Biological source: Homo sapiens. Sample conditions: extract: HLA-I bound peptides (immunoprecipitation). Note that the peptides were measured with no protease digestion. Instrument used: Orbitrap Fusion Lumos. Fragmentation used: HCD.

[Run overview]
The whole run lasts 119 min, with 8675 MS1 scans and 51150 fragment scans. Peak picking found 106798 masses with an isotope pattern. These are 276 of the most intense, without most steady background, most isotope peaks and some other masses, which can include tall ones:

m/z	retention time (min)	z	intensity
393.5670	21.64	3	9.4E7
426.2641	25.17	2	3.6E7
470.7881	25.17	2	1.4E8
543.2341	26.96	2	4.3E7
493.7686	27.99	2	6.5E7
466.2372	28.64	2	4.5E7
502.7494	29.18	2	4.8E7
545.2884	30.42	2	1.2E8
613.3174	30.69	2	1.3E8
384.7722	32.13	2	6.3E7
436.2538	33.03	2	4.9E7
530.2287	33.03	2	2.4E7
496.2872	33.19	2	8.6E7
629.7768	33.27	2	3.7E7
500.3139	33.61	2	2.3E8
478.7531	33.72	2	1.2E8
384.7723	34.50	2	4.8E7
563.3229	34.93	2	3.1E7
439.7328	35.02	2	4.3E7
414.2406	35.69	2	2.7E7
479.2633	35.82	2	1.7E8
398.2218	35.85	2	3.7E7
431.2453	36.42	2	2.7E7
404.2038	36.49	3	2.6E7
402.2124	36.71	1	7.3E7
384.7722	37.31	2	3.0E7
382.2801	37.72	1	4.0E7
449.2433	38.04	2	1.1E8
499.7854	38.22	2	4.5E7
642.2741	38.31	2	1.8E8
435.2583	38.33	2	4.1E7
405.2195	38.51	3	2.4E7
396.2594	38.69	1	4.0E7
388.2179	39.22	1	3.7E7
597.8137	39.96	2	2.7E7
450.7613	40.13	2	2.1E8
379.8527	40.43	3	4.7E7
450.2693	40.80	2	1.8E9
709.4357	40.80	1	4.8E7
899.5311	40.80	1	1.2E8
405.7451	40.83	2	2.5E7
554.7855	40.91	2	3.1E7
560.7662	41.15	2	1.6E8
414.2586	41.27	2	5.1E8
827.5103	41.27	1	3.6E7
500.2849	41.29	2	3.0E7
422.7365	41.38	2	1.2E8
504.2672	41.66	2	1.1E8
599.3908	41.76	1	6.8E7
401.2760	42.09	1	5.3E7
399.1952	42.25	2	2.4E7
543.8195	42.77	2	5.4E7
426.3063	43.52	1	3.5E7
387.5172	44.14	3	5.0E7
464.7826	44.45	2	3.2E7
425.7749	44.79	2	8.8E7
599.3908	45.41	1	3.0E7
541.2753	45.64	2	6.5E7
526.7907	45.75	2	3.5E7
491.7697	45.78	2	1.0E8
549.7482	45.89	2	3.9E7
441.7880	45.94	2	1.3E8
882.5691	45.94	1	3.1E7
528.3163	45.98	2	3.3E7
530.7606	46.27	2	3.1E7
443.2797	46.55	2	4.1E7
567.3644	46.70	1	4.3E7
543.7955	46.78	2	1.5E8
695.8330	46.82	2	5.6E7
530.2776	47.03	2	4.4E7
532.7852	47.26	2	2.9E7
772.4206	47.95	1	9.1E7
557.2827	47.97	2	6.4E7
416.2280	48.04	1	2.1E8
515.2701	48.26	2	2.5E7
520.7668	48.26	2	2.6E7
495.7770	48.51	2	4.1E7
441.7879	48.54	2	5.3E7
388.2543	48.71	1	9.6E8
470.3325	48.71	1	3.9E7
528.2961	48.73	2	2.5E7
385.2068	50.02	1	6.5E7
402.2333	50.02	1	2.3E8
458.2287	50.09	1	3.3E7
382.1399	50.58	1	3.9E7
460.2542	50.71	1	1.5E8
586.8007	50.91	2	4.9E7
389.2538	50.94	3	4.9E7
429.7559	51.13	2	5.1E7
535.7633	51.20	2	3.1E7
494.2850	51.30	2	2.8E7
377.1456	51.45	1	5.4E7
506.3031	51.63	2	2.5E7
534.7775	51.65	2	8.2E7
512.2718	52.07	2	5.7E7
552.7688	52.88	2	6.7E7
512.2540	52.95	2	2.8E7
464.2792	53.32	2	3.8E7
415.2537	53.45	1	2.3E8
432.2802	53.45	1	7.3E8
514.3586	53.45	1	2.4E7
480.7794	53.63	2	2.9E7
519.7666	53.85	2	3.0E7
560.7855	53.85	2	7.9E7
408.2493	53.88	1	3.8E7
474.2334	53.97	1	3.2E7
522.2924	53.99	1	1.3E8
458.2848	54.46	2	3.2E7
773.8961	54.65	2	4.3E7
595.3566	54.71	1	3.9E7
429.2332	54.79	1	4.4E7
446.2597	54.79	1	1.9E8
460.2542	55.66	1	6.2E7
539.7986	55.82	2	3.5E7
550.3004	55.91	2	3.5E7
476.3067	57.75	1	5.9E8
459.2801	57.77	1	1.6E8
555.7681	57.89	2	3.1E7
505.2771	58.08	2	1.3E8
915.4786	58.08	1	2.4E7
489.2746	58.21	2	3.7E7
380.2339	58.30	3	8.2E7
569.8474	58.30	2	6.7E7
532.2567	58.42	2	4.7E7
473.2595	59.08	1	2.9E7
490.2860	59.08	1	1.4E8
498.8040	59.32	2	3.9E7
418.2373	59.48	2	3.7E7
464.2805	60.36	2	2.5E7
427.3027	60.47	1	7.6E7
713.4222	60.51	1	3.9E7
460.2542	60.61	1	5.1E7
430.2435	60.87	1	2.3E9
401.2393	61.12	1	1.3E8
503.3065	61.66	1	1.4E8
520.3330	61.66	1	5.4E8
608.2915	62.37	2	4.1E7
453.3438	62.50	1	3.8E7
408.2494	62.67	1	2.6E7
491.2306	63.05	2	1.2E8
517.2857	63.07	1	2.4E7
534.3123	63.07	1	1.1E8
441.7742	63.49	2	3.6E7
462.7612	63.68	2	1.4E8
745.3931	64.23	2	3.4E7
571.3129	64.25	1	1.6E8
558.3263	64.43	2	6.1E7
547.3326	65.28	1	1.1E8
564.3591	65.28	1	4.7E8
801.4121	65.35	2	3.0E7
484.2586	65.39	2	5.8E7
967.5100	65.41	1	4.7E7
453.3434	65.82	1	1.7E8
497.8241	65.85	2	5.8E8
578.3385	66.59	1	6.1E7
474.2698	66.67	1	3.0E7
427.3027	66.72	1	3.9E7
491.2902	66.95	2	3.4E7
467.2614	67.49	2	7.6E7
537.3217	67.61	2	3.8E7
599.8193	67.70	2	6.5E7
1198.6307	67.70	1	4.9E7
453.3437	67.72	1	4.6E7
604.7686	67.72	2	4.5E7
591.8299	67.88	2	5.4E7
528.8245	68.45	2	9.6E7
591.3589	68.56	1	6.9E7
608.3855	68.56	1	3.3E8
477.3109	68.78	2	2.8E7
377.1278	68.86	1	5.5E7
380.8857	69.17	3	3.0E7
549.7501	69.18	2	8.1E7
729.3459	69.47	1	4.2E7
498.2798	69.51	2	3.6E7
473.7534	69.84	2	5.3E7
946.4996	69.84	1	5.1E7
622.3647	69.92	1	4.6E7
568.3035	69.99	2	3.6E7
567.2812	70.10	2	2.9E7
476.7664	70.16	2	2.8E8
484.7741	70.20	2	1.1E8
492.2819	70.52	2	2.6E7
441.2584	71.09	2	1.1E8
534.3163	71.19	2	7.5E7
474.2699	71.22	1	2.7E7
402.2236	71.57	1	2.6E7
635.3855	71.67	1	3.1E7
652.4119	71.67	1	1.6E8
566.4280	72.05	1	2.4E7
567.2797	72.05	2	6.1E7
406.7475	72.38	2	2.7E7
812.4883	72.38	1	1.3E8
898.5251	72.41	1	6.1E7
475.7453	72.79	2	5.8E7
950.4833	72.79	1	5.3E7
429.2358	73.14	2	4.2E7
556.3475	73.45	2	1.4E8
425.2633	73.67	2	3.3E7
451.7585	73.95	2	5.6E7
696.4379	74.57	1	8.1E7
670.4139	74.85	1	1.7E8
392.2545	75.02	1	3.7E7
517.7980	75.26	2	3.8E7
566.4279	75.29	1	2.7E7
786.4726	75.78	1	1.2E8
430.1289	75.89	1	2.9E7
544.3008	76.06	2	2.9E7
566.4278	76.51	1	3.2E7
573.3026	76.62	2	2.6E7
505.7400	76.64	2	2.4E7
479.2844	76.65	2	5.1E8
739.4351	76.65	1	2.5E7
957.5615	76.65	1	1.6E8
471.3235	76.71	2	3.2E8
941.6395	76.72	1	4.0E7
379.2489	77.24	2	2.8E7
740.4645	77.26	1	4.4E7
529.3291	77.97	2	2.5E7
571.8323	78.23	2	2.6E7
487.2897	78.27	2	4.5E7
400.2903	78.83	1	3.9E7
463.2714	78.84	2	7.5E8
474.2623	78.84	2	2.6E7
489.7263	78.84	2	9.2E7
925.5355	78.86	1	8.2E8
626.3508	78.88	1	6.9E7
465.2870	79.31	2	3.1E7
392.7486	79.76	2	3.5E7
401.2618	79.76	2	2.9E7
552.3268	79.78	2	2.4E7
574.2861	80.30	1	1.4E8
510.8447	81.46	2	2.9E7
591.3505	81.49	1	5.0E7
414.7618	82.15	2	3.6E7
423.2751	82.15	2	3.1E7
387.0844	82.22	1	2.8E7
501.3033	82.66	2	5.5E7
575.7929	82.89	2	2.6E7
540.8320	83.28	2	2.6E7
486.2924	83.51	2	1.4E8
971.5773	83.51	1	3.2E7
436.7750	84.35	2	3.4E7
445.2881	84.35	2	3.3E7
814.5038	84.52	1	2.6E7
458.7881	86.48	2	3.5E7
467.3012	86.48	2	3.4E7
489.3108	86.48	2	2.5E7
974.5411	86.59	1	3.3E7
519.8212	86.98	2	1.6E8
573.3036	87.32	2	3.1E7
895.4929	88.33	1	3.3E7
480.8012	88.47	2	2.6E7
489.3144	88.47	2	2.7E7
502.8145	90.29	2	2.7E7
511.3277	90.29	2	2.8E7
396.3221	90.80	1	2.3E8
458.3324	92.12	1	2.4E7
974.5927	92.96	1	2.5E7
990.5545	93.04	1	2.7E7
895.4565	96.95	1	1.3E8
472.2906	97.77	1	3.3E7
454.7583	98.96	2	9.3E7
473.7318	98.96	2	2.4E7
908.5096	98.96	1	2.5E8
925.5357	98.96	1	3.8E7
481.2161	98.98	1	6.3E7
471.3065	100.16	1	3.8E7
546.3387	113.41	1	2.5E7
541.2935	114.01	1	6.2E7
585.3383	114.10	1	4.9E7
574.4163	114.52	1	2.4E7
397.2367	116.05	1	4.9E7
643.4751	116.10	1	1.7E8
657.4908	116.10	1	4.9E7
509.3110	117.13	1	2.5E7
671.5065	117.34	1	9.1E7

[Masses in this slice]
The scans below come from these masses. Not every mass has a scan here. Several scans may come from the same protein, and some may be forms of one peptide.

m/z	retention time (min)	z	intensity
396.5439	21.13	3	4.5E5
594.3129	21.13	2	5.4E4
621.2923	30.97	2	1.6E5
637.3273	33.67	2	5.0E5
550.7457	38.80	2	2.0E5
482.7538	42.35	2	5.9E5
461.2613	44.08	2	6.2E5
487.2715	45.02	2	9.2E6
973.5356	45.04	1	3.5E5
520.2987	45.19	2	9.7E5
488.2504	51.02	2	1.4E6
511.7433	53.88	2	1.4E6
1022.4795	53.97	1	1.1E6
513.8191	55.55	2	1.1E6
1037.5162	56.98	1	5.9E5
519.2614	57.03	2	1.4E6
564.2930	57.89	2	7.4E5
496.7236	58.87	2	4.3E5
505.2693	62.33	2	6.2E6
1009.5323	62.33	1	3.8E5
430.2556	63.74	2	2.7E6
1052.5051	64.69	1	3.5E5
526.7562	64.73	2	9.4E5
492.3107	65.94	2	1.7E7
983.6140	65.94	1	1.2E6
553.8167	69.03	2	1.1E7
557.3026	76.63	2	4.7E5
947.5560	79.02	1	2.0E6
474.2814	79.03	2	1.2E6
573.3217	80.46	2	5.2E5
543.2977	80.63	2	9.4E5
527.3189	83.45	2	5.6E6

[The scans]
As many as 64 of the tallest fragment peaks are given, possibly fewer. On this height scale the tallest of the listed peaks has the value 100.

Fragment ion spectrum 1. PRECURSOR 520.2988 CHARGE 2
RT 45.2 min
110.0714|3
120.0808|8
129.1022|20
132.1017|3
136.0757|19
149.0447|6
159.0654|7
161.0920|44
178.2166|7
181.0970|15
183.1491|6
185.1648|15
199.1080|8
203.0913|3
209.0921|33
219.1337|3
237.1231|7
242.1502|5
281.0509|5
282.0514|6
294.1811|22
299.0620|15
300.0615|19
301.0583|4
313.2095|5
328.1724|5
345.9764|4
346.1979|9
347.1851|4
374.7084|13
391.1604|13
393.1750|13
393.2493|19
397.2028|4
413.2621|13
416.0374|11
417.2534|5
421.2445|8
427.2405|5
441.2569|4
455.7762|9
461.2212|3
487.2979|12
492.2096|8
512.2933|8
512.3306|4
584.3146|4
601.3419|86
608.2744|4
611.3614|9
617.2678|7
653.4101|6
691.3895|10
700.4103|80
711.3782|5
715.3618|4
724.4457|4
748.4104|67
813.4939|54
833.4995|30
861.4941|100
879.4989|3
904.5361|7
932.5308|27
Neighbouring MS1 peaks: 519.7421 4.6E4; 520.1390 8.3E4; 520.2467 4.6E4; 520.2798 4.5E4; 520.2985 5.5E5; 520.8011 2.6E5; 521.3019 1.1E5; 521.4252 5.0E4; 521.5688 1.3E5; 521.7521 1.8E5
Top candidate: EPIVNRGLAA (99%)
Source protein: U4/U6.U5 tri-snRNP-associated protein 1 (SART1, O43290)
Fragment assignments: {"y2": 161.09, "a2": 199.11, "b2-18": 209.09, "GLA internal": 242.15, "NRG internal": 328.17, "b6-18^2+": 346.20, "b7-18^2+": 374.71, "b4-18": 421.24, "VNRG internal": 427.24, "NRGL internal": 441.26, "y9^2+": 455.78, "y5": 487.30, "y6-17": 584.31, "y6": 601.34, "b6-18": 691.39, "y7": 700.41, "b7-18": 748.41, "y8": 813.49, "b8-18": 861.49, "b8": 879.50, "b9-18": 932.53}

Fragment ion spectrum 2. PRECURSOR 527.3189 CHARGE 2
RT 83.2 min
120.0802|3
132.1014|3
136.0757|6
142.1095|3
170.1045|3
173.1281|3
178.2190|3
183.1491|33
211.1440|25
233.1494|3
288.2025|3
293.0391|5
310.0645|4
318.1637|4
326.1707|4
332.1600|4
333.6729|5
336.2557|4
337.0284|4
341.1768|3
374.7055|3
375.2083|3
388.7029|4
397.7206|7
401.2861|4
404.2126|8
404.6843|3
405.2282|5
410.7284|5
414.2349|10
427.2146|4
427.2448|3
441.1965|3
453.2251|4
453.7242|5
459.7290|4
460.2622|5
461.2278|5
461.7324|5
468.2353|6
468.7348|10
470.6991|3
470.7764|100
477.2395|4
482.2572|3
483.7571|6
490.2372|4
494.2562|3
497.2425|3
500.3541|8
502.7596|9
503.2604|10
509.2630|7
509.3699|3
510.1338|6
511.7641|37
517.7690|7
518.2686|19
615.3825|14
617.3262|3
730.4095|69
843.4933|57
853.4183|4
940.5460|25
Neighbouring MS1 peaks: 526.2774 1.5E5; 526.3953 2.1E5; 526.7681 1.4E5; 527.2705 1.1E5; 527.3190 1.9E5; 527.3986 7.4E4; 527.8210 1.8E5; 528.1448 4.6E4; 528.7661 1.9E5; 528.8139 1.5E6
Top candidate: LPIDDVLRI (99%)
Source protein: Protein cereblon (CRBN, Q96SW2)
Fragment assignments: {"y1": 132.10, "a2": 183.15, "b2": 211.14, "y2": 288.20, "PID internal": 326.17, "y3": 401.29, "PIDD internal": 441.20, "y8^2+": 470.78, "y4": 500.35, "y5": 615.38, "y6": 730.41, "y7": 843.49, "y8": 940.55}

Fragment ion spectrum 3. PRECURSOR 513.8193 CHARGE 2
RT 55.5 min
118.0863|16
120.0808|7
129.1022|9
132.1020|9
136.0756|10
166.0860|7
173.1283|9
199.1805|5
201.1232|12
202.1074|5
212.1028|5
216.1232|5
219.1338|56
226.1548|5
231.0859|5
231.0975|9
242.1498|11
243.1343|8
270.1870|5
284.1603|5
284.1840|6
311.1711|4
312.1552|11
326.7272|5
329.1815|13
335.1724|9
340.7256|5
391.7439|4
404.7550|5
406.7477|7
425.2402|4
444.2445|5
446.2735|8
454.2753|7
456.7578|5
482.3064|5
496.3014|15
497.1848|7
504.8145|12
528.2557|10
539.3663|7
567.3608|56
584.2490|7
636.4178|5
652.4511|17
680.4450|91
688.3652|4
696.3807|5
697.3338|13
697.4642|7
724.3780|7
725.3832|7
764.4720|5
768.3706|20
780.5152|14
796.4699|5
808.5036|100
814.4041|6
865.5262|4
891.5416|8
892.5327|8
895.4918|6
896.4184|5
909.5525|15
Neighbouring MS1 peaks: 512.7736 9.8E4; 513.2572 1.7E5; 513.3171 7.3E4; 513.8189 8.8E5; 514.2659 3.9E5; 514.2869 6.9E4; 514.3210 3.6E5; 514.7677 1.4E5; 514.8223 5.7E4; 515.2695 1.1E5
Top candidate: TPRVIIQTV (99%)
Source protein: Cyclin-D-binding Myb-like transcription factor 1 (DMTF1, Q9Y222)
Fragment assignments: {"y1": 118.09, "y2-18": 201.12, "y2": 219.13, "IQ internal": 242.15, "b5^2+": 284.18, "y3-18": 329.18, "b6^2+": 340.73, "b7^2+": 404.76, "b8-18^2+": 446.27, "b4": 454.28, "precursor-18^2+": 504.81, "a5": 539.37, "b5": 567.36, "a6": 652.45, "b6": 680.45, "b7": 808.50, "b8-18": 891.54, "b8-17": 892.53, "b8": 909.55}

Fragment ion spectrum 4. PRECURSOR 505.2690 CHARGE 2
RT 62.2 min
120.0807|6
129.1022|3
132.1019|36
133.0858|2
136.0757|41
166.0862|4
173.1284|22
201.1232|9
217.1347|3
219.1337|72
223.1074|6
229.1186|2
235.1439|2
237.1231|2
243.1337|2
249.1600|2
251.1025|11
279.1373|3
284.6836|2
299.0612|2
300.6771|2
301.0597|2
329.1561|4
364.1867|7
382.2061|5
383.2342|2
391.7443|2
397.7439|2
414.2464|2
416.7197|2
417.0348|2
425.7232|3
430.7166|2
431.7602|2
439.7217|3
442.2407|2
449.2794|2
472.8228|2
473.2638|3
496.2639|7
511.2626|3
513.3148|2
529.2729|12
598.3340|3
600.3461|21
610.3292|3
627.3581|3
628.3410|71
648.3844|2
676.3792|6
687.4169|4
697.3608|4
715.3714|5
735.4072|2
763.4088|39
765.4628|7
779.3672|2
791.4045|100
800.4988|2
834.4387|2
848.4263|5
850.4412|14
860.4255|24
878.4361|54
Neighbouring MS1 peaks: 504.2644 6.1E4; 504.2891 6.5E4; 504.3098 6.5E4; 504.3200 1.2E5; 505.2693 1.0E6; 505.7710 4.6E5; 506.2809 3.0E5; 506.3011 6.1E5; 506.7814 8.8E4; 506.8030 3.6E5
Top candidate: DGRISVYSI (95%)
Source protein: Protein transport protein Sec31A (SEC31A, O94979)
Fragment assignments: {"y1": 132.10, "Y immonium": 136.08, "y2-18": 201.12, "y2": 219.13, "YS-28 internal": 223.11, "YS internal": 251.10, "b3": 329.16, "y3-18": 364.19, "a4": 414.25, "b8-18^2+": 430.72, "b8^2+": 439.72, "b4": 442.24, "precursor-18^2+": 496.26, "b5-18": 511.26, "b5": 529.27, "a6": 600.35, "b6-18": 610.33, "b6": 628.34, "a7": 763.41, "b7": 791.40, "a8": 850.44, "b8-18": 860.43, "b8": 878.44}

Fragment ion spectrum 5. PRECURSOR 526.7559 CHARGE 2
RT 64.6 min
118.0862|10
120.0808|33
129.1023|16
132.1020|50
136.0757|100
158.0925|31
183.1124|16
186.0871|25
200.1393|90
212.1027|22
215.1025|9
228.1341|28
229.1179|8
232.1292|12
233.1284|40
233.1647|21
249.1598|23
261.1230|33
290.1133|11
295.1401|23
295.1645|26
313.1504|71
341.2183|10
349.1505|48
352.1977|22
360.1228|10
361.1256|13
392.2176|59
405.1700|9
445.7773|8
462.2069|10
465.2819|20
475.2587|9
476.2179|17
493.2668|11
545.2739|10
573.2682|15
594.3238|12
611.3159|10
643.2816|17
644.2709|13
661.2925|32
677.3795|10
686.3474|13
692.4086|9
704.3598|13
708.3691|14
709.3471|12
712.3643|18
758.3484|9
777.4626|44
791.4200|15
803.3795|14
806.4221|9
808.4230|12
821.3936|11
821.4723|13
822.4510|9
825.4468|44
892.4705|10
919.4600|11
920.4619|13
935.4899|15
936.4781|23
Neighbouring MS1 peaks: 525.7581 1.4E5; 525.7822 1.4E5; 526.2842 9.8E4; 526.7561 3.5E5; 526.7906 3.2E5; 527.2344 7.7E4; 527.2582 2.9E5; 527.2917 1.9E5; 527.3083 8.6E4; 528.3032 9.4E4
Top candidate: NAYPNTPYI (99%)
Source protein: Protein transport protein Sec31A (SEC31A, O94979)
Fragment assignments: {"y1": 132.10, "Y immonium": 136.08, "a2": 158.09, "b2": 186.09, "PNT-18 internal": 295.14, "y2": 295.16, "PNT internal": 313.15, "b3": 349.15, "y3": 392.22, "y4-18": 475.26, "y4": 493.27, "PNTPY internal": 573.27, "b6-18": 643.28, "b6-17": 644.27, "b6": 661.29, "y6-18": 686.35, "y6": 704.36, "b7": 758.35}
Likely interfering peptide: NLLTHIENV/2 at m/z 526.79, with y1 118.09, b2 228.13, y2 232.13, b3 341.22, y5 611.32, b6 692.41, y6 712.36, y7 825.45, b8 935.49

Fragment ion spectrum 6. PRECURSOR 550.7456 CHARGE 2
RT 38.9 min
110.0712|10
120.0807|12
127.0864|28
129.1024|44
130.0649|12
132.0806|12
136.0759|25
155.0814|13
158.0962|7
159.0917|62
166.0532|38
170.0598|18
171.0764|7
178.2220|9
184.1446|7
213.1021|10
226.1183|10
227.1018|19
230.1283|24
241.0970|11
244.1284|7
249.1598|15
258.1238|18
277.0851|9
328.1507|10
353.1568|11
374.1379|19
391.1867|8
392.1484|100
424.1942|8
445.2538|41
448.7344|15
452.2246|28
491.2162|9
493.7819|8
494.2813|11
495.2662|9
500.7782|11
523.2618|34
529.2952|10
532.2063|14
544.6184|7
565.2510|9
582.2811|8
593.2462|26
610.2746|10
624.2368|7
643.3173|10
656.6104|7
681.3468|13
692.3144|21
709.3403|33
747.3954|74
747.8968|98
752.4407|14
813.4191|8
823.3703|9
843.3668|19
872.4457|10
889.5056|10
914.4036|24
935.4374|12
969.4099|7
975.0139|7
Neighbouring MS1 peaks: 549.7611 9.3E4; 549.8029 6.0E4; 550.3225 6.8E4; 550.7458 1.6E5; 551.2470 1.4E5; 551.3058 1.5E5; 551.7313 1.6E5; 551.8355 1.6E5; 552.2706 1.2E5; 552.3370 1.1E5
Top candidate: WATNHVPEM[Oxidation] (99%)
Source protein: Aldo-keto reductase family 1 member D1 (AKR1D1, P51857)
Fragment assignments: {"H immonium": 110.07, "W immonium": 159.09, "y1": 166.05, "a2": 230.13, "b2": 258.12, "y2-18": 277.09, "y3-64": 328.15, "TNH internal": 353.16, "y3-18": 374.14, "y3": 392.15, "ATNH internal": 424.19, "TNHV internal": 452.22, "y4": 491.22, "a5": 582.28, "b5-17": 593.25, "b5": 610.27, "a6": 681.35, "b6-17": 692.31, "b6": 709.34, "y7": 843.37, "y8": 914.40, "b8": 935.44}

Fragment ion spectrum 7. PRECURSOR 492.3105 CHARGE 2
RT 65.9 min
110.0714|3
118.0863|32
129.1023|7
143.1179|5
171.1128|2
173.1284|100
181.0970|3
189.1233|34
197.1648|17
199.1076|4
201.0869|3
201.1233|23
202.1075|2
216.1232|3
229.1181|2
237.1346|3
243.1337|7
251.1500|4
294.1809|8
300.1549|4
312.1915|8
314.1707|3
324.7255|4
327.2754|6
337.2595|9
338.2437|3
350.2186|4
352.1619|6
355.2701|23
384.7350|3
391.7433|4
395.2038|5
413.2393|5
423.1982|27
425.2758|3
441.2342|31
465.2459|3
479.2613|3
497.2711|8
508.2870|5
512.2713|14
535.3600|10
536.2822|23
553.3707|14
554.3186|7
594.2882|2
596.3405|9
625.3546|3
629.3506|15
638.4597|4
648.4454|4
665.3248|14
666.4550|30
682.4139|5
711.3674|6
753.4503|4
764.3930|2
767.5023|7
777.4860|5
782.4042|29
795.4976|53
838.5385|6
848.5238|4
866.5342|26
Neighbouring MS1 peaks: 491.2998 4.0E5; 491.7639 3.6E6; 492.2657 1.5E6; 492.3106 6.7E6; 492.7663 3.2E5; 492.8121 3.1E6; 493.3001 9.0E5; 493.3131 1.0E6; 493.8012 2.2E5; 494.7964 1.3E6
Top candidate: KILPTLEAV (99%)
Source protein: Interleukin enhancer-binding factor 2 (ILF2, Q12905)
Fragment assignments: {"y1": 118.09, "y2-18": 171.11, "y2": 189.12, "LPT-18 internal": 294.18, "y3-18": 300.15, "LPT internal": 312.19, "LEA internal": 314.17, "b6-18^2+": 324.73, "a3": 327.28, "b3-18": 337.26, "b3-17": 338.24, "b3": 355.27, "y4-18": 413.24, "ILPT internal": 425.28, "PTLE internal": 441.23, "PTLEA internal": 512.27, "b5-18": 535.36, "b5": 553.37, "y6": 629.35, "a6": 638.46, "b6-18": 648.45, "b6": 666.46, "a7": 767.50, "b7-18": 777.49, "b7": 795.50, "a8": 838.54, "b8-18": 848.52, "b8": 866.53}
Likely interfering peptide: SLADVHIEV/2 at m/z 491.76, with b2 201.12, y4 497.27, y5 596.34, y6 711.37, y7 782.40

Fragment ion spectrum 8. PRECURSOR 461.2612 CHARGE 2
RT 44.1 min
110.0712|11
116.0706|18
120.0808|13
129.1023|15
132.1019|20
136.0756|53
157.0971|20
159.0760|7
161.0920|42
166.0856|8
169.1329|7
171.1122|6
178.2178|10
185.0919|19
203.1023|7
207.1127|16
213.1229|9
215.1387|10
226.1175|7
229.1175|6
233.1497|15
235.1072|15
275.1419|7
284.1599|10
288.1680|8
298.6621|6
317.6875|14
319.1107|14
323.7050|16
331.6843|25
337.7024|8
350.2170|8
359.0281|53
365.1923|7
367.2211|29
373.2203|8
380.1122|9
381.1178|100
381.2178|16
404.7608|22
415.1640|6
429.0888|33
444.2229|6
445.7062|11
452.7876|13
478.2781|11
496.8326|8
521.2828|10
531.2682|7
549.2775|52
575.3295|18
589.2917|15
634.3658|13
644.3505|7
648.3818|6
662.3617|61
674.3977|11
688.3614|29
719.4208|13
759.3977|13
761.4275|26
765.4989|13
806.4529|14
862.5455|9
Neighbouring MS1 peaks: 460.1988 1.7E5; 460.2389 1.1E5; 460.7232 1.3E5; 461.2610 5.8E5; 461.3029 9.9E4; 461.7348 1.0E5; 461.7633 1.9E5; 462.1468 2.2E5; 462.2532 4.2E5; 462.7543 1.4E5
Top candidate: SPVQHLVAA (99%)
Source protein: RNA polymerase II-associated protein 1 (RPAP1, Q9BWH6)
Fragment assignments: {"H immonium": 110.07, "a2": 157.10, "y2": 161.09, "b2": 185.09, "b5^2+": 275.14, "b3": 284.16, "b6^2+": 331.68, "HLV internal": 350.22, "VQH internal": 365.19, "b7^2+": 381.22, "VQHL internal": 478.28, "a5": 521.28, "b5-18": 531.27, "b5": 549.28, "PVQHL internal": 575.33, "a6": 634.37, "b6-18": 644.35, "b6": 662.36, "PVQHLV internal": 674.40, "b7": 761.43}

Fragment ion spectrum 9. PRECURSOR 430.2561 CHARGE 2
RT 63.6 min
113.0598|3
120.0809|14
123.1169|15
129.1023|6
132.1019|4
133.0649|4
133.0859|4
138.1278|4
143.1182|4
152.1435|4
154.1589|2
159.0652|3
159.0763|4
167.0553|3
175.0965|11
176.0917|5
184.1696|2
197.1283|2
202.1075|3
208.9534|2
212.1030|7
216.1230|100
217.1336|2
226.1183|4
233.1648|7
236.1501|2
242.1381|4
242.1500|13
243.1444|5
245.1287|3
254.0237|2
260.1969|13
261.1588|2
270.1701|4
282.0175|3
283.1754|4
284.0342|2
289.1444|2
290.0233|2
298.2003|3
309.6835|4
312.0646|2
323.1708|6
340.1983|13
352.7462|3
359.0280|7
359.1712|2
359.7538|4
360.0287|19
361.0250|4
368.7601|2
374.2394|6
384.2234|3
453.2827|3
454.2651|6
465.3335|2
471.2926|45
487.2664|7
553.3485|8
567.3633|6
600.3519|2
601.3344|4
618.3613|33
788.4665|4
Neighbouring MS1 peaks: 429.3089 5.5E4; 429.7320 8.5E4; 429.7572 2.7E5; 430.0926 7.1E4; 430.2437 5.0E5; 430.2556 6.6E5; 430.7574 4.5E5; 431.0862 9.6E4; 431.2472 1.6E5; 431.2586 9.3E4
Top candidate: AGLFLPGSV-[Amidated] (80%); or AGLFPLGSV-[Amidated] (15%)
Two adjacent residues could be the other way round.
Source protein: Interleukin enhancer-binding factor 2 (ILF2, Q12905), if the peptide is right
Fragment assignments under the best match: {"F immonium": 120.08, "b3": 242.15, "y3-18": 243.14, "y3": 261.16, "y4-18": 340.20, "y5-18": 453.28, "y5": 471.29, "y6-18": 600.35, "y6": 618.36, "y8": 788.47}

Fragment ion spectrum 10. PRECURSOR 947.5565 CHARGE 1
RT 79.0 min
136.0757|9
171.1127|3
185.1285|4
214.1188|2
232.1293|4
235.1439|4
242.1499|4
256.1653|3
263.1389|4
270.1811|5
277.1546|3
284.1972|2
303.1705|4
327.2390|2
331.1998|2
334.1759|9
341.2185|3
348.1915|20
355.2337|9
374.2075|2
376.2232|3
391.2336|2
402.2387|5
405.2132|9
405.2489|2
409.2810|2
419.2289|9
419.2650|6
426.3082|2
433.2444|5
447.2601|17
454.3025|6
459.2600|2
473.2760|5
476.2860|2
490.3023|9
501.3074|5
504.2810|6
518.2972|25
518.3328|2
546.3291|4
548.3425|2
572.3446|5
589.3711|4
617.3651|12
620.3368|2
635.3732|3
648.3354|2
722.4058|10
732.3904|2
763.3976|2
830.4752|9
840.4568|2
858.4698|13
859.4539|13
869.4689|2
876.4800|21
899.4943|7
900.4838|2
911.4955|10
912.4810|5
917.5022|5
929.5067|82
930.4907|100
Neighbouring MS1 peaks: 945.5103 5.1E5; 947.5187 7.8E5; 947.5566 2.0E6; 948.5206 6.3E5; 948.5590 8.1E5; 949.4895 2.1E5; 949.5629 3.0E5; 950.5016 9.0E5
Top candidate: ALYVAVVNV (99%)
Source protein: BOS complex subunit TMEM147 (TMEM147, Q9BVK8)
Fragment assignments: {"Y immonium": 136.08, "b2": 185.13, "y2-18": 214.12, "y2": 232.13, "y3": 331.20, "b3": 348.19, "a4": 419.27, "b4": 447.26, "a5": 490.30, "y5": 501.31, "b5": 518.30, "a6": 589.37, "b6": 617.37, "b8": 830.48}

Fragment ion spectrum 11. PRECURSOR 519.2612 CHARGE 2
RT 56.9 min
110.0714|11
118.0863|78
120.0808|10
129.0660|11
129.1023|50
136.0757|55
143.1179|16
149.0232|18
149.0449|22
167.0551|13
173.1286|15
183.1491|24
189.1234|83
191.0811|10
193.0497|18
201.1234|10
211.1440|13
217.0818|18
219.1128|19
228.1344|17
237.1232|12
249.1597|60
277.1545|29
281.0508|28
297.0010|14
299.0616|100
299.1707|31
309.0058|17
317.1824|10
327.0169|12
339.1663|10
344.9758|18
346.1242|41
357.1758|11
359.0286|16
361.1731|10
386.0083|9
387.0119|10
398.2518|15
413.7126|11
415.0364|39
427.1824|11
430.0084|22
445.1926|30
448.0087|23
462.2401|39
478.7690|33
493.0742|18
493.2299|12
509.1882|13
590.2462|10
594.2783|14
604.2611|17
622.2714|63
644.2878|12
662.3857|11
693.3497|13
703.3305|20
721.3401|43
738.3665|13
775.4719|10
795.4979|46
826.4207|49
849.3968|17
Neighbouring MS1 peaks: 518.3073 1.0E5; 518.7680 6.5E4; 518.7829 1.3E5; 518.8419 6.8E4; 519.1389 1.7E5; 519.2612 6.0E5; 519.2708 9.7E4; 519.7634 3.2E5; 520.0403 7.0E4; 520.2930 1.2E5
Top candidate: YLSEEVQAV (99%)
Source protein: Ubiquitin carboxyl-terminal hydrolase 39 (USP39, Q53GS9)
Fragment assignments: {"y1": 118.09, "Y immonium": 136.08, "y2": 189.12, "a2": 249.16, "b2": 277.15, "y3-18": 299.17, "y3": 317.18, "EVQ-18 internal": 339.17, "SEE internal": 346.12, "EVQ internal": 357.18, "SEEV internal": 445.19, "b4": 493.23, "a5": 594.28, "b5-18": 604.26, "b5": 622.27, "a6": 693.35, "b6-18": 703.33, "b6": 721.34, "b7": 849.40}

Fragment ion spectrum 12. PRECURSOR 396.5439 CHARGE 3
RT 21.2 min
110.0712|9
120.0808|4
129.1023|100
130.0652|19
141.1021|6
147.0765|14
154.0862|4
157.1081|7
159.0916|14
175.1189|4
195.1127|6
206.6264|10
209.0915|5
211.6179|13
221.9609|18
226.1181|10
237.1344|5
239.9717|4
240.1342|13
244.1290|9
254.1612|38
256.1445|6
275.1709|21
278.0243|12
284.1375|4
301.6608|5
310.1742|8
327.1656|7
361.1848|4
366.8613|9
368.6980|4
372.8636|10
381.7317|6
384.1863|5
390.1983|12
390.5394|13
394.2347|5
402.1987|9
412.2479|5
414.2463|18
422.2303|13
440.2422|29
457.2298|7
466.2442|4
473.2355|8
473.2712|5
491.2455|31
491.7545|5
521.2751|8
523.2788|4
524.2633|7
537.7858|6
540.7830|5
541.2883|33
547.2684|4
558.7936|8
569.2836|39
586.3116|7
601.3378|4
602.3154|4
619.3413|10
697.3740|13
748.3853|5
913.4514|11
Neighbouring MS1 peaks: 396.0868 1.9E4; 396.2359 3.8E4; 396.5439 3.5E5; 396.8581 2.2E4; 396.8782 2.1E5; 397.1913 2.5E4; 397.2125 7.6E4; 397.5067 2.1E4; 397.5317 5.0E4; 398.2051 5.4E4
Top candidate: RPWEKTDKGA (99%)
Source protein: Pleckstrin homology domain-containing family O member 1 (PLEKHO1, Q53GL0)
Fragment assignments: {"y2": 147.08, "W immonium": 159.09, "b3-18^2+": 211.62, "b2-17": 237.13, "DK internal": 244.13, "b2": 254.16, "PW-28 internal": 256.14, "y3": 275.17, "PW internal": 284.14, "y6-17^2+": 301.66, "y6^2+": 310.17, "y4": 390.20, "precursor-18^3+": 390.54, "TDKG internal": 402.20, "a3": 412.25, "b3-18": 422.23, "b3": 440.24, "b7^2+": 457.23, "y5-18": 473.24, "KTDK internal": 473.27, "y5": 491.25, "b8^2+": 521.28, "b9-18^2+": 540.78, "a4": 541.29, "b4": 569.28, "y6-17": 602.32, "y6": 619.34, "b5": 697.37, "y7": 748.39, "b7": 913.45}

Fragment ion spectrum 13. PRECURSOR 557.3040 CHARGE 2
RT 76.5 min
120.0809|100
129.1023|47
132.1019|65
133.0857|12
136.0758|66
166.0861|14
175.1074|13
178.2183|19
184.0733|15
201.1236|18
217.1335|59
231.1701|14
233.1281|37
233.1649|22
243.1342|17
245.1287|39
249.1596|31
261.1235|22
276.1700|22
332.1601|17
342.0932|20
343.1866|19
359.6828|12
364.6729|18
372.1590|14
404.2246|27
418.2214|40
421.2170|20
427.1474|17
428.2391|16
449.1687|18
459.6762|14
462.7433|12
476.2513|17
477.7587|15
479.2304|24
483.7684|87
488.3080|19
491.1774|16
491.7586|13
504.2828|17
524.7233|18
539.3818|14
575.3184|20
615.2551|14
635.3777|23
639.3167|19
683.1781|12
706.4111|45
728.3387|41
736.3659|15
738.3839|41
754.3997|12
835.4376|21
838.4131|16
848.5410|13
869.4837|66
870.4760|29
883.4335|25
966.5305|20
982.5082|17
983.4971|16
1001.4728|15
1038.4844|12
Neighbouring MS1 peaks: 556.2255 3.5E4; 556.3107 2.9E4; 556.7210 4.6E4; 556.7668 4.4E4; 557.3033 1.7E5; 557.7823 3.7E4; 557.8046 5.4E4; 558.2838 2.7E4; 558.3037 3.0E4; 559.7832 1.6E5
Top candidate: FPYAFKEVI (99%)
Source protein: DNA polymerase alpha catalytic subunit (POLA1, P09884)
Fragment assignments: {"F immonium": 120.08, "y1": 132.10, "Y immonium": 136.08, "a2": 217.13, "y2": 231.17, "PY-28 internal": 233.13, "b2": 245.13, "PY internal": 261.12, "FK internal": 276.17, "PYA internal": 332.16, "AFKE internal": 476.25, "b4": 479.23, "y8^2+": 483.77, "y4": 488.31, "b8^2+": 491.76, "FKEV internal": 504.28, "y5": 635.38, "y6": 706.41, "PYAFKE internal": 736.37, "b6": 754.40, "y7": 869.48, "b7": 883.43, "y8": 966.53, "b8": 982.51}

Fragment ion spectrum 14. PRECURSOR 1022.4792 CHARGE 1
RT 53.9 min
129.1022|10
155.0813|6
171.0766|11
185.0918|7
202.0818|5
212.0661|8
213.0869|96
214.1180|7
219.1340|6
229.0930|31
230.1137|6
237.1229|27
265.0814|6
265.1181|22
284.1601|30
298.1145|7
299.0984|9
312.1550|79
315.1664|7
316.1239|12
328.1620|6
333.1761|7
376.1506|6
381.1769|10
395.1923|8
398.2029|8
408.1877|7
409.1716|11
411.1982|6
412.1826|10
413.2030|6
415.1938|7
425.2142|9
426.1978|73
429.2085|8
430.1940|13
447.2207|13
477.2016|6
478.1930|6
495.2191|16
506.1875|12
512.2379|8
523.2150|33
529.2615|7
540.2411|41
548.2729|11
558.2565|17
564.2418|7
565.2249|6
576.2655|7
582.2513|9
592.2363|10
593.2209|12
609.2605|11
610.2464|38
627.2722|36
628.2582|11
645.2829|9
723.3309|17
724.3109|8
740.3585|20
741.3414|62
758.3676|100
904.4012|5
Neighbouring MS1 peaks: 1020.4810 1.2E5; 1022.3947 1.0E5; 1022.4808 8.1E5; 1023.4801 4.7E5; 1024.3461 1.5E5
Top candidate: TYPDVNNSI (99%)
Source protein: Vacuolar protein sorting-associated protein 26A (VPS26A, O75436)
Fragment assignments: {"y2": 219.13, "a2": 237.12, "b2": 265.12, "NNS-18 internal": 298.11, "PDV internal": 312.16, "y3-18": 315.17, "NNS internal": 316.12, "VNN internal": 328.16, "y3": 333.18, "YPD internal": 376.15, "VNNS internal": 415.19, "PDVN internal": 426.20, "y4-18": 429.21, "y4-17": 430.19, "y4": 447.22, "b4": 477.20, "y5-17": 529.26, "PDVNN internal": 540.24, "a5": 548.27, "b5-18": 558.26, "b5": 576.27, "PDVNNS internal": 627.27, "y7-18": 740.36, "y7-17": 741.34, "y7": 758.37, "y8-17": 904.40}

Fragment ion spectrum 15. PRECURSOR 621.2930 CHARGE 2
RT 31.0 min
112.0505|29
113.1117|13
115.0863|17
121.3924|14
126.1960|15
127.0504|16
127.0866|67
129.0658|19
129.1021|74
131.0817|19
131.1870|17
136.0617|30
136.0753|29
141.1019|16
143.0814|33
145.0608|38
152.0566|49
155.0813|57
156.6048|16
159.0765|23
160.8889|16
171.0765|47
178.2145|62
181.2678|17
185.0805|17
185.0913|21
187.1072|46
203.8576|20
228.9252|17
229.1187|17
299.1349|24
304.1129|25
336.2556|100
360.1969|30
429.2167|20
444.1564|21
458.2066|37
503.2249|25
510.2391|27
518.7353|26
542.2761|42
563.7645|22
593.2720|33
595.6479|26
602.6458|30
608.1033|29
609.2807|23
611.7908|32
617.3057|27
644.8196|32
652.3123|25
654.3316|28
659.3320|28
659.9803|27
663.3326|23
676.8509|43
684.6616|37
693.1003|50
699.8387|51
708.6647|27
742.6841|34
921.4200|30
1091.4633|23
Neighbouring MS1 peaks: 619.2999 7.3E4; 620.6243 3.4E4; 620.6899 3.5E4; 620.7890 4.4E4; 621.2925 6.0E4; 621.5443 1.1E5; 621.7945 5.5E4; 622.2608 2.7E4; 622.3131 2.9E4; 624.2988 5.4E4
Top candidate: none found

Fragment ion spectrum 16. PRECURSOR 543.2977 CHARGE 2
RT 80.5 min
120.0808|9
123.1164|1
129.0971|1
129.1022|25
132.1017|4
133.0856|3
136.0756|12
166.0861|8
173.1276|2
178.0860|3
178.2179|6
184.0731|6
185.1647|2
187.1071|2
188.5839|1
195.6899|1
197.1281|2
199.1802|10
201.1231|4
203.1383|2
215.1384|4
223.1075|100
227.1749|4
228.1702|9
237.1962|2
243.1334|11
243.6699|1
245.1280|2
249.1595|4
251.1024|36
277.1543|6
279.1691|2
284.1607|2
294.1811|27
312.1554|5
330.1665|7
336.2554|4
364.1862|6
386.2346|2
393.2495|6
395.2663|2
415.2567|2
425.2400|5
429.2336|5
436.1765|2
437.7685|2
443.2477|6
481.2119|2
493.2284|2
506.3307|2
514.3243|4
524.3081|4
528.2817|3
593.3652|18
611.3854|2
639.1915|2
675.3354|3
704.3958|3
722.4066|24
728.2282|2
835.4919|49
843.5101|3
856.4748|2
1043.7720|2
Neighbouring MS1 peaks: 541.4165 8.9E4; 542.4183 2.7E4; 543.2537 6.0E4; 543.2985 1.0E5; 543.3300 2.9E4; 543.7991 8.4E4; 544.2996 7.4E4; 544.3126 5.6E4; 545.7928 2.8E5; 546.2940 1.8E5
Top candidate: SYLESLVKF (99%)
Source protein: 17-beta-hydroxysteroid dehydrogenase 13 (HSD17B13, Q7Z5P4)
Fragment assignments: {"F immonium": 120.08, "Y immonium": 136.08, "y1": 166.09, "SL-28 internal": 173.13, "SL internal": 201.12, "LE-28 internal": 215.14, "a2": 223.11, "VK internal": 228.17, "LE internal": 243.13, "b2": 251.10, "y2-17": 277.15, "y2": 294.18, "LES-18 internal": 312.16, "LES internal": 330.17, "b3": 364.19, "y3": 393.25, "ESLV internal": 429.23, "LESL internal": 443.25, "b4": 493.23, "y4": 506.33, "y5": 593.37, "b6-18": 675.34, "y6-18": 704.40, "y6": 722.41, "y7": 835.49}

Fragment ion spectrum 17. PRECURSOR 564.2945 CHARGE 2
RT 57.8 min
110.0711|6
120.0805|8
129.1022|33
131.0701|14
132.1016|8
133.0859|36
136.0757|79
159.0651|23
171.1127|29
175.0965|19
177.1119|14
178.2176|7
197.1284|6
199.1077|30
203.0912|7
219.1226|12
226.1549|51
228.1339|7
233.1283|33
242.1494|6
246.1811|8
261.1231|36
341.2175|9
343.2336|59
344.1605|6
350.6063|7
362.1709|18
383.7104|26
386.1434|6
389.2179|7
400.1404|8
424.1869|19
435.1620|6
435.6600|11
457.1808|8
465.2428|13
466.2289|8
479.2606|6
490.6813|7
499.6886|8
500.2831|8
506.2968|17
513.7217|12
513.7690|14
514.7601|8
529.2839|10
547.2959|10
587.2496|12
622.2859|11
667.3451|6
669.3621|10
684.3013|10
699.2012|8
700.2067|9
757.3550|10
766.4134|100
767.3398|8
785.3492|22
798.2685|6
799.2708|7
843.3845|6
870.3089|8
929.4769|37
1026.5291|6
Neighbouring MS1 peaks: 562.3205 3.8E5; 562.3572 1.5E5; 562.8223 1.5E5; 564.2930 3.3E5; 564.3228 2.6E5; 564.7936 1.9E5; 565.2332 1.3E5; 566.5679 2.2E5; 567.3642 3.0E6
Top candidate: TPYPYYPKV (99%)
Source protein: Zinc finger protein 366 (ZNF366, Q8N895)
Fragment assignments: {"Y immonium": 136.08, "a2": 171.11, "b2": 199.11, "PK internal": 226.15, "PY-28 internal": 233.13, "y2": 246.18, "PY internal": 261.12, "y3": 343.23, "b3-18": 344.16, "b3": 362.17, "y6^2+": 383.71, "YPK internal": 389.22, "YPY internal": 424.19, "y7^2+": 465.24, "y4": 506.30, "y8^2+": 513.77, "YPYY internal": 587.25, "b5": 622.29, "y5": 669.36, "PYPYY internal": 684.30, "a6": 757.36, "y6": 766.41, "b6-18": 767.34, "b6": 785.35, "y7": 929.48, "y8": 1026.53}

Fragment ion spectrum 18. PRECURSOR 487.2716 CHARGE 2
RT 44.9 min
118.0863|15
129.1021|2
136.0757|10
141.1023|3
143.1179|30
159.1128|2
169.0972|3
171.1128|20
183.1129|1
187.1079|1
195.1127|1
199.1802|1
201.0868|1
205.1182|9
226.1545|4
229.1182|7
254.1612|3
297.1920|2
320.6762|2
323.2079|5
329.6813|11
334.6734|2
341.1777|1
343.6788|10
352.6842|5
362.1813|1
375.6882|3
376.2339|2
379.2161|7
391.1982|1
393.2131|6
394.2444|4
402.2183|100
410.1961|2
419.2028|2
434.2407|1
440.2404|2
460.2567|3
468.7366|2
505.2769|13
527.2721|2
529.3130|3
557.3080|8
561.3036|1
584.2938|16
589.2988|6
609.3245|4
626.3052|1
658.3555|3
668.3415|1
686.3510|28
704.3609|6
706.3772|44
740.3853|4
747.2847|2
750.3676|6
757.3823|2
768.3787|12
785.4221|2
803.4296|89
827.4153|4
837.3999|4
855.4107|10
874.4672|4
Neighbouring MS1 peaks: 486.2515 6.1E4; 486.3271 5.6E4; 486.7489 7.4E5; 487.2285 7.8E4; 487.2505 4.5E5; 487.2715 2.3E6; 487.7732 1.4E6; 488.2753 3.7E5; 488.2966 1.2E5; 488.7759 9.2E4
Top candidate: VAPPKAYEV (99%)
Source protein: All-trans-retinol dehydrogenase [NAD(+)] ADH1B (ADH1B, P00325)
Fragment assignments: {"y1": 118.09, "Y immonium": 136.08, "AP-28 internal": 141.10, "a2": 143.12, "AP internal": 169.10, "b2": 171.11, "PP internal": 195.11, "PK internal": 226.15, "y2-18": 229.12, "PKA internal": 297.19, "PPK internal": 323.21, "y7-18^2+": 393.21, "APPK internal": 394.24, "y7^2+": 402.22, "y3": 410.20, "PKAY internal": 460.26, "PPKAY internal": 557.31, "PKAYE internal": 589.30, "y5": 609.32, "PPKAYE internal": 686.35, "y6": 706.38, "y7-18": 785.42, "y7": 803.43, "y8": 874.47}

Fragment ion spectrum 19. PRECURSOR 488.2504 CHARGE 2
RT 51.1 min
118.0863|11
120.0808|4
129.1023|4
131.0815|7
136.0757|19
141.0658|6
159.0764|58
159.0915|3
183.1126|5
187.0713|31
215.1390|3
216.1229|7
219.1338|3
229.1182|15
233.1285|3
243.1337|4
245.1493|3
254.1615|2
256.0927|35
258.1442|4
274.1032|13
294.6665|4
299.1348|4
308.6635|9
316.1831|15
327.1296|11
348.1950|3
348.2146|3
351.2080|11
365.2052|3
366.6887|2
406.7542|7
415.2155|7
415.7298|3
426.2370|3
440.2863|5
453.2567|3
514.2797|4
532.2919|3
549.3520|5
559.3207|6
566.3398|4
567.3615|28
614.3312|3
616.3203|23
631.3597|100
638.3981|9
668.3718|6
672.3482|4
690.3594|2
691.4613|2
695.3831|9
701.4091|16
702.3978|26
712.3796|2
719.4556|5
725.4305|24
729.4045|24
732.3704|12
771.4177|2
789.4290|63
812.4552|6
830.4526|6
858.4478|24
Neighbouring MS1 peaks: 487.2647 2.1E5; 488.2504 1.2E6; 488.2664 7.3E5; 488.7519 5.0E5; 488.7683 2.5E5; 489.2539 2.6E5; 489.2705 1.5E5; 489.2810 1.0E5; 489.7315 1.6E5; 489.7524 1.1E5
Top candidate: DASAPRLM[Oxidation]V (99%)
Source protein: Cold shock domain-containing protein E1 (CSDE1, O75534)
Fragment assignments: {"y1": 118.09, "a2": 159.08, "b2": 187.07, "PR internal": 254.16, "b3-18": 256.09, "b3": 274.10, "y5^2+": 316.18, "b4-18": 327.13, "PRLM[Oxidation] internal": 514.28, "y5-64": 567.36, "y5-17": 614.33, "y5": 631.36, "y6-64": 638.40, "y6": 702.40, "y7-64": 725.43, "y7-18": 771.42, "y7": 789.43}

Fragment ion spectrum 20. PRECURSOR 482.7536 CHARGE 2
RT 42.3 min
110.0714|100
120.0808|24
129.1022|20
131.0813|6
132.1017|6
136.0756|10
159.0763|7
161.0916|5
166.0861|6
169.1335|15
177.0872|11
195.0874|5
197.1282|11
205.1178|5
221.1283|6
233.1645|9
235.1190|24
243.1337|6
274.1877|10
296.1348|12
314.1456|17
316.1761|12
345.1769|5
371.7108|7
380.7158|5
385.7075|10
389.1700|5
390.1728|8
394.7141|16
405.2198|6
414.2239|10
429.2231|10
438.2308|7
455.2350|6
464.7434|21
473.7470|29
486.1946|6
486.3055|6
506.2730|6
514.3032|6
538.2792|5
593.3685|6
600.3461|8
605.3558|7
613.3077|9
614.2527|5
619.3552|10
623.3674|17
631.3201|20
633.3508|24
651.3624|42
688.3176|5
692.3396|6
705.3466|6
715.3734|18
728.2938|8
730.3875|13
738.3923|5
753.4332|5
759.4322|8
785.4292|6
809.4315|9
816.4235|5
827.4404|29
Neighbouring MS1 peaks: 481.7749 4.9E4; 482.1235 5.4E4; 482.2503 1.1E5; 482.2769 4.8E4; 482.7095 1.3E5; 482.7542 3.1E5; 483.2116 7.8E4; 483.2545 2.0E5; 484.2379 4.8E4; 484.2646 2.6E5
Top candidate: HPVFGLHSA (99%)
Source protein: Bromodomain adjacent to zinc finger domain protein 2B (BAZ2B, Q9UIF8)
Fragment assignments: {"H immonium": 110.07, "F immonium": 120.08, "y2-18": 159.08, "PV-28 internal": 169.13, "y2": 177.09, "PV internal": 197.13, "b2": 235.12, "y3-18": 296.13, "y3": 314.15, "b3-18": 316.18, "b7-18^2+": 385.71, "b7^2+": 394.71, "y8-18^2+": 405.22, "y8^2+": 414.22, "b8-18^2+": 429.22, "b8^2+": 438.23, "precursor-18^2+": 473.75, "PVFGL internal": 514.30, "b5": 538.28, "y6-18": 613.31, "a6": 623.37, "y6": 631.32, "b6-18": 633.35, "b6": 651.36, "y7": 730.39, "y8-18": 809.43, "y8": 827.44}

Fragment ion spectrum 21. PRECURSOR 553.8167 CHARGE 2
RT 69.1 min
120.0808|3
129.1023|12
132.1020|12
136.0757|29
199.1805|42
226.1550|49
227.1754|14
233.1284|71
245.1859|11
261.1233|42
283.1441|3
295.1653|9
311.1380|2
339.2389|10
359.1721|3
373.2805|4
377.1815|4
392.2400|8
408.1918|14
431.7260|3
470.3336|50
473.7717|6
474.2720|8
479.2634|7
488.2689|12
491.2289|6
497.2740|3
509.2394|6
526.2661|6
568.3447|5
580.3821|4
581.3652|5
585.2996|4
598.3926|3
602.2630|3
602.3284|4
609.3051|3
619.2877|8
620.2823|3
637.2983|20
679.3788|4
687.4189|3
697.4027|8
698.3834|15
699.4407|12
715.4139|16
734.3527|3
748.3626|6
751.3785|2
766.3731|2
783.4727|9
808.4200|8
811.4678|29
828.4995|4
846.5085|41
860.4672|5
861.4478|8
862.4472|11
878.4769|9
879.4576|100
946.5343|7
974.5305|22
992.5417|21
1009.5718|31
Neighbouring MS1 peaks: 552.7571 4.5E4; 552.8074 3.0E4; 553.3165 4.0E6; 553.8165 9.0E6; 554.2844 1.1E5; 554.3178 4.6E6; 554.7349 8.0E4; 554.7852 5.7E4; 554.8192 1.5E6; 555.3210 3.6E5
Top candidate: PYFTQPKLL (99%)
Source protein: Aldo-keto reductase family 1 member D1 (AKR1D1, P51857)
Fragment assignments: {"F immonium": 120.08, "y1": 132.10, "Y immonium": 136.08, "PK internal": 226.16, "a2": 233.13, "y2": 245.19, "b2": 261.12, "YF-28 internal": 283.14, "YF internal": 311.14, "PKL internal": 339.24, "FTQ-18 internal": 359.17, "y3": 373.28, "FTQ internal": 377.18, "b3": 408.19, "b7^2+": 431.73, "y4": 470.33, "b8-18^2+": 479.26, "b8^2+": 488.27, "b4-18": 491.23, "b4": 509.24, "y5-17": 581.37, "y5": 598.39, "a5": 609.31, "b5-18": 619.29, "b5": 637.30, "y6": 699.44, "b6": 734.35, "y7-18": 828.50, "y7": 846.51, "b7": 862.45, "y8-17": 992.54, "y8": 1009.57}
Likely interfering peptide: LLAERDLYL/2 at m/z 553.32, with b2 227.18, y2 295.17, y5 679.38, b6 698.38, y6 808.42, b7 811.47, y7 879.46, b8 974.53

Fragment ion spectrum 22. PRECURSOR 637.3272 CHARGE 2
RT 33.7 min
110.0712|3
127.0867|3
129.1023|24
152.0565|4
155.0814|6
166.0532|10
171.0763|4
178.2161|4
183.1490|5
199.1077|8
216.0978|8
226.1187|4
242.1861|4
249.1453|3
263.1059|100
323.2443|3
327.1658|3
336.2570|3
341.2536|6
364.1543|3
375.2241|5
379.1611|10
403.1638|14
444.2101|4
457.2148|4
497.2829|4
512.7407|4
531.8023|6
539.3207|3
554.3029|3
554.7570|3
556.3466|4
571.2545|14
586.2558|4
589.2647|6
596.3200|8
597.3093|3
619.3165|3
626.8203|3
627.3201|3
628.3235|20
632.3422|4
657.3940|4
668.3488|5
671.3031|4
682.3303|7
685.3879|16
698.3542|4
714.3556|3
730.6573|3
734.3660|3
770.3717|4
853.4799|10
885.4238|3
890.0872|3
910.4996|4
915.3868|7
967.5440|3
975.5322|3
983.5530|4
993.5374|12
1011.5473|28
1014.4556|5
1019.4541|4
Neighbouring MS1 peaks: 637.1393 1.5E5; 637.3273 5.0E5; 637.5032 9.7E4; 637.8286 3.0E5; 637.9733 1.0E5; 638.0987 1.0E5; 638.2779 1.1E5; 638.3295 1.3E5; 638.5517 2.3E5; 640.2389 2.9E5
Top candidate: KIVSQEPAGTPM[Oxidation] (99%)
Source protein: Desmoglein-3 (DSG3, P32926)
Fragment assignments: {"y1": 166.05, "y2-64": 199.11, "SQ internal": 216.10, "PAG internal": 226.12, "b2": 242.19, "y2": 263.11, "b3-18": 323.24, "PAGT internal": 327.17, "b3": 341.25, "y3": 364.15, "y4-18": 403.16, "VSQE internal": 444.21, "b5-17": 539.32, "b5": 556.35, "y6-18": 571.25, "y6": 589.26, "precursor-18^2+": 628.32, "a6": 657.39, "b6": 685.39, "b8": 853.48, "b9": 910.50, "y9-18": 915.39, "a10": 983.55, "b10-18": 993.54, "b10": 1011.55, "y10-18": 1014.46}

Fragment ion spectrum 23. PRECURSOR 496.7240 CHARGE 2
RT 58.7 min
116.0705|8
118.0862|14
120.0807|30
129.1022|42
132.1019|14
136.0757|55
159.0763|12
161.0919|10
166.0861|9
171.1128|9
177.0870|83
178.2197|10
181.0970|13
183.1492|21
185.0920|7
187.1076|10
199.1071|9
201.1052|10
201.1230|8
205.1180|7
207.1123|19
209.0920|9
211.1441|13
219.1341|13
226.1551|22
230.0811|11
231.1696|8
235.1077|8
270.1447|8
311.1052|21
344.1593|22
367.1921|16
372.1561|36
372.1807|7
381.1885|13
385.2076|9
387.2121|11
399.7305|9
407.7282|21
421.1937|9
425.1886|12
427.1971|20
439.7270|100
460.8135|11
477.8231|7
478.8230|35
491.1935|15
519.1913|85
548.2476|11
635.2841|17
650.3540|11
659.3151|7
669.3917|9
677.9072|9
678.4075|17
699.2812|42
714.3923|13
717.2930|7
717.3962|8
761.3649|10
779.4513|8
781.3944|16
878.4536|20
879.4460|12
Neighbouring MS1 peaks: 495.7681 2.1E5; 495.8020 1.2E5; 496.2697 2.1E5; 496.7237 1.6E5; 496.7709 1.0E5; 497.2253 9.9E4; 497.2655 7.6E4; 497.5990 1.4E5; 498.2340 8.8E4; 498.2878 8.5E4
Top candidate: [Gln->pyro-Glu]-QPYM[Oxidation]PTVSA (99%)
Source protein: Methionine--tRNA ligase, cytoplasmic (MARS1, P56192)
Fragment assignments: {"Y immonium": 136.08, "y2-18": 159.08, "y2": 177.09, "a2": 181.10, "b2": 209.09, "a3": 344.16, "b3": 372.16, "PTVS internal": 385.21, "a4": 491.19, "b4": 519.19, "b6-18": 699.28, "b6": 717.29}

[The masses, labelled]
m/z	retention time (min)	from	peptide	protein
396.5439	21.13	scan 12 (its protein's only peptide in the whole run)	RPWEKTDKGA	PLEKHO1 (rests on one peptide)
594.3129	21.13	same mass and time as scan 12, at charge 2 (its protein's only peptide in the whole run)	RPWEKTDKGA	PLEKHO1 (rests on one peptide)
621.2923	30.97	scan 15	unknown	-
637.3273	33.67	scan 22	KIVSQEPAGTPM[Oxidation]	DSG3
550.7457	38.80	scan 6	WATNHVPEM[Oxidation]	AKR1D1
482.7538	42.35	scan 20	HPVFGLHSA	BAZ2B
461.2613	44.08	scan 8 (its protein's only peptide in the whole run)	SPVQHLVAA	RPAP1 (rests on one peptide)
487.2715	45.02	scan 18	VAPPKAYEV	ADH1B
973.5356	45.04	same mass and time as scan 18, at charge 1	VAPPKAYEV	ADH1B
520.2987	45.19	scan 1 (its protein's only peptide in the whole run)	EPIVNRGLAA	SART1 (rests on one peptide)
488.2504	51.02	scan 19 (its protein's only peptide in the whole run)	DASAPRLM[Oxidation]V	CSDE1 (rests on one peptide)
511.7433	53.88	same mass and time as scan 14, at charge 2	TYPDVNNSI	VPS26A
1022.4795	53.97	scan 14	TYPDVNNSI	VPS26A
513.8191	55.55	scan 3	TPRVIIQTV	DMTF1
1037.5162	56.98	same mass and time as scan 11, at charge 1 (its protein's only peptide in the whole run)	YLSEEVQAV	USP39 (rests on one peptide)
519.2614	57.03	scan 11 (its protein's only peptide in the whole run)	YLSEEVQAV	USP39 (rests on one peptide)
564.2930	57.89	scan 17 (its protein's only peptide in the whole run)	TPYPYYPKV	ZNF366 (rests on one peptide)
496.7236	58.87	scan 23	[Gln->pyro-Glu]-QPYM[Oxidation]PTVSA	MARS1
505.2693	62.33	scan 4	DGRISVYSI	SEC31A
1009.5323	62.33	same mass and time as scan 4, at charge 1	DGRISVYSI	SEC31A
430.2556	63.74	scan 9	AGLFLPGSV-[Amidated] (uncertain)	ILF2, if the peptide is right
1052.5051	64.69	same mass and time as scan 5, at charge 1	NAYPNTPYI	SEC31A
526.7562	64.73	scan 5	NAYPNTPYI	SEC31A
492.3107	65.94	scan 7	KILPTLEAV	ILF2
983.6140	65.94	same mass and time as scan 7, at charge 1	KILPTLEAV	ILF2
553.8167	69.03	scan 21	PYFTQPKLL	AKR1D1
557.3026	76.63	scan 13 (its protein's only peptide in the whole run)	FPYAFKEVI	POLA1 (rests on one peptide)
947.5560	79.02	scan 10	ALYVAVVNV	TMEM147
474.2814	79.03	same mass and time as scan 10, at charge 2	ALYVAVVNV	TMEM147
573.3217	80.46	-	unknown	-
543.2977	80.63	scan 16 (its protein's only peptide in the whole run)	SYLESLVKF	HSD17B13 (rests on one peptide)
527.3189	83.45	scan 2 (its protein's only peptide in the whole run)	LPIDDVLRI	CRBN (rests on one peptide)

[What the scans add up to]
- Scans 4 and 5: 2 peptides of Protein transport protein Sec31A (SEC31A, O94979). These scans cover residues 325-333 and 905-913 of its 1220 residues.
- Scans 6 and 21: 2 peptides of Aldo-keto reductase family 1 member D1 (AKR1D1, P51857). These scans cover residues 89-97 and 198-206 of its 326 residues.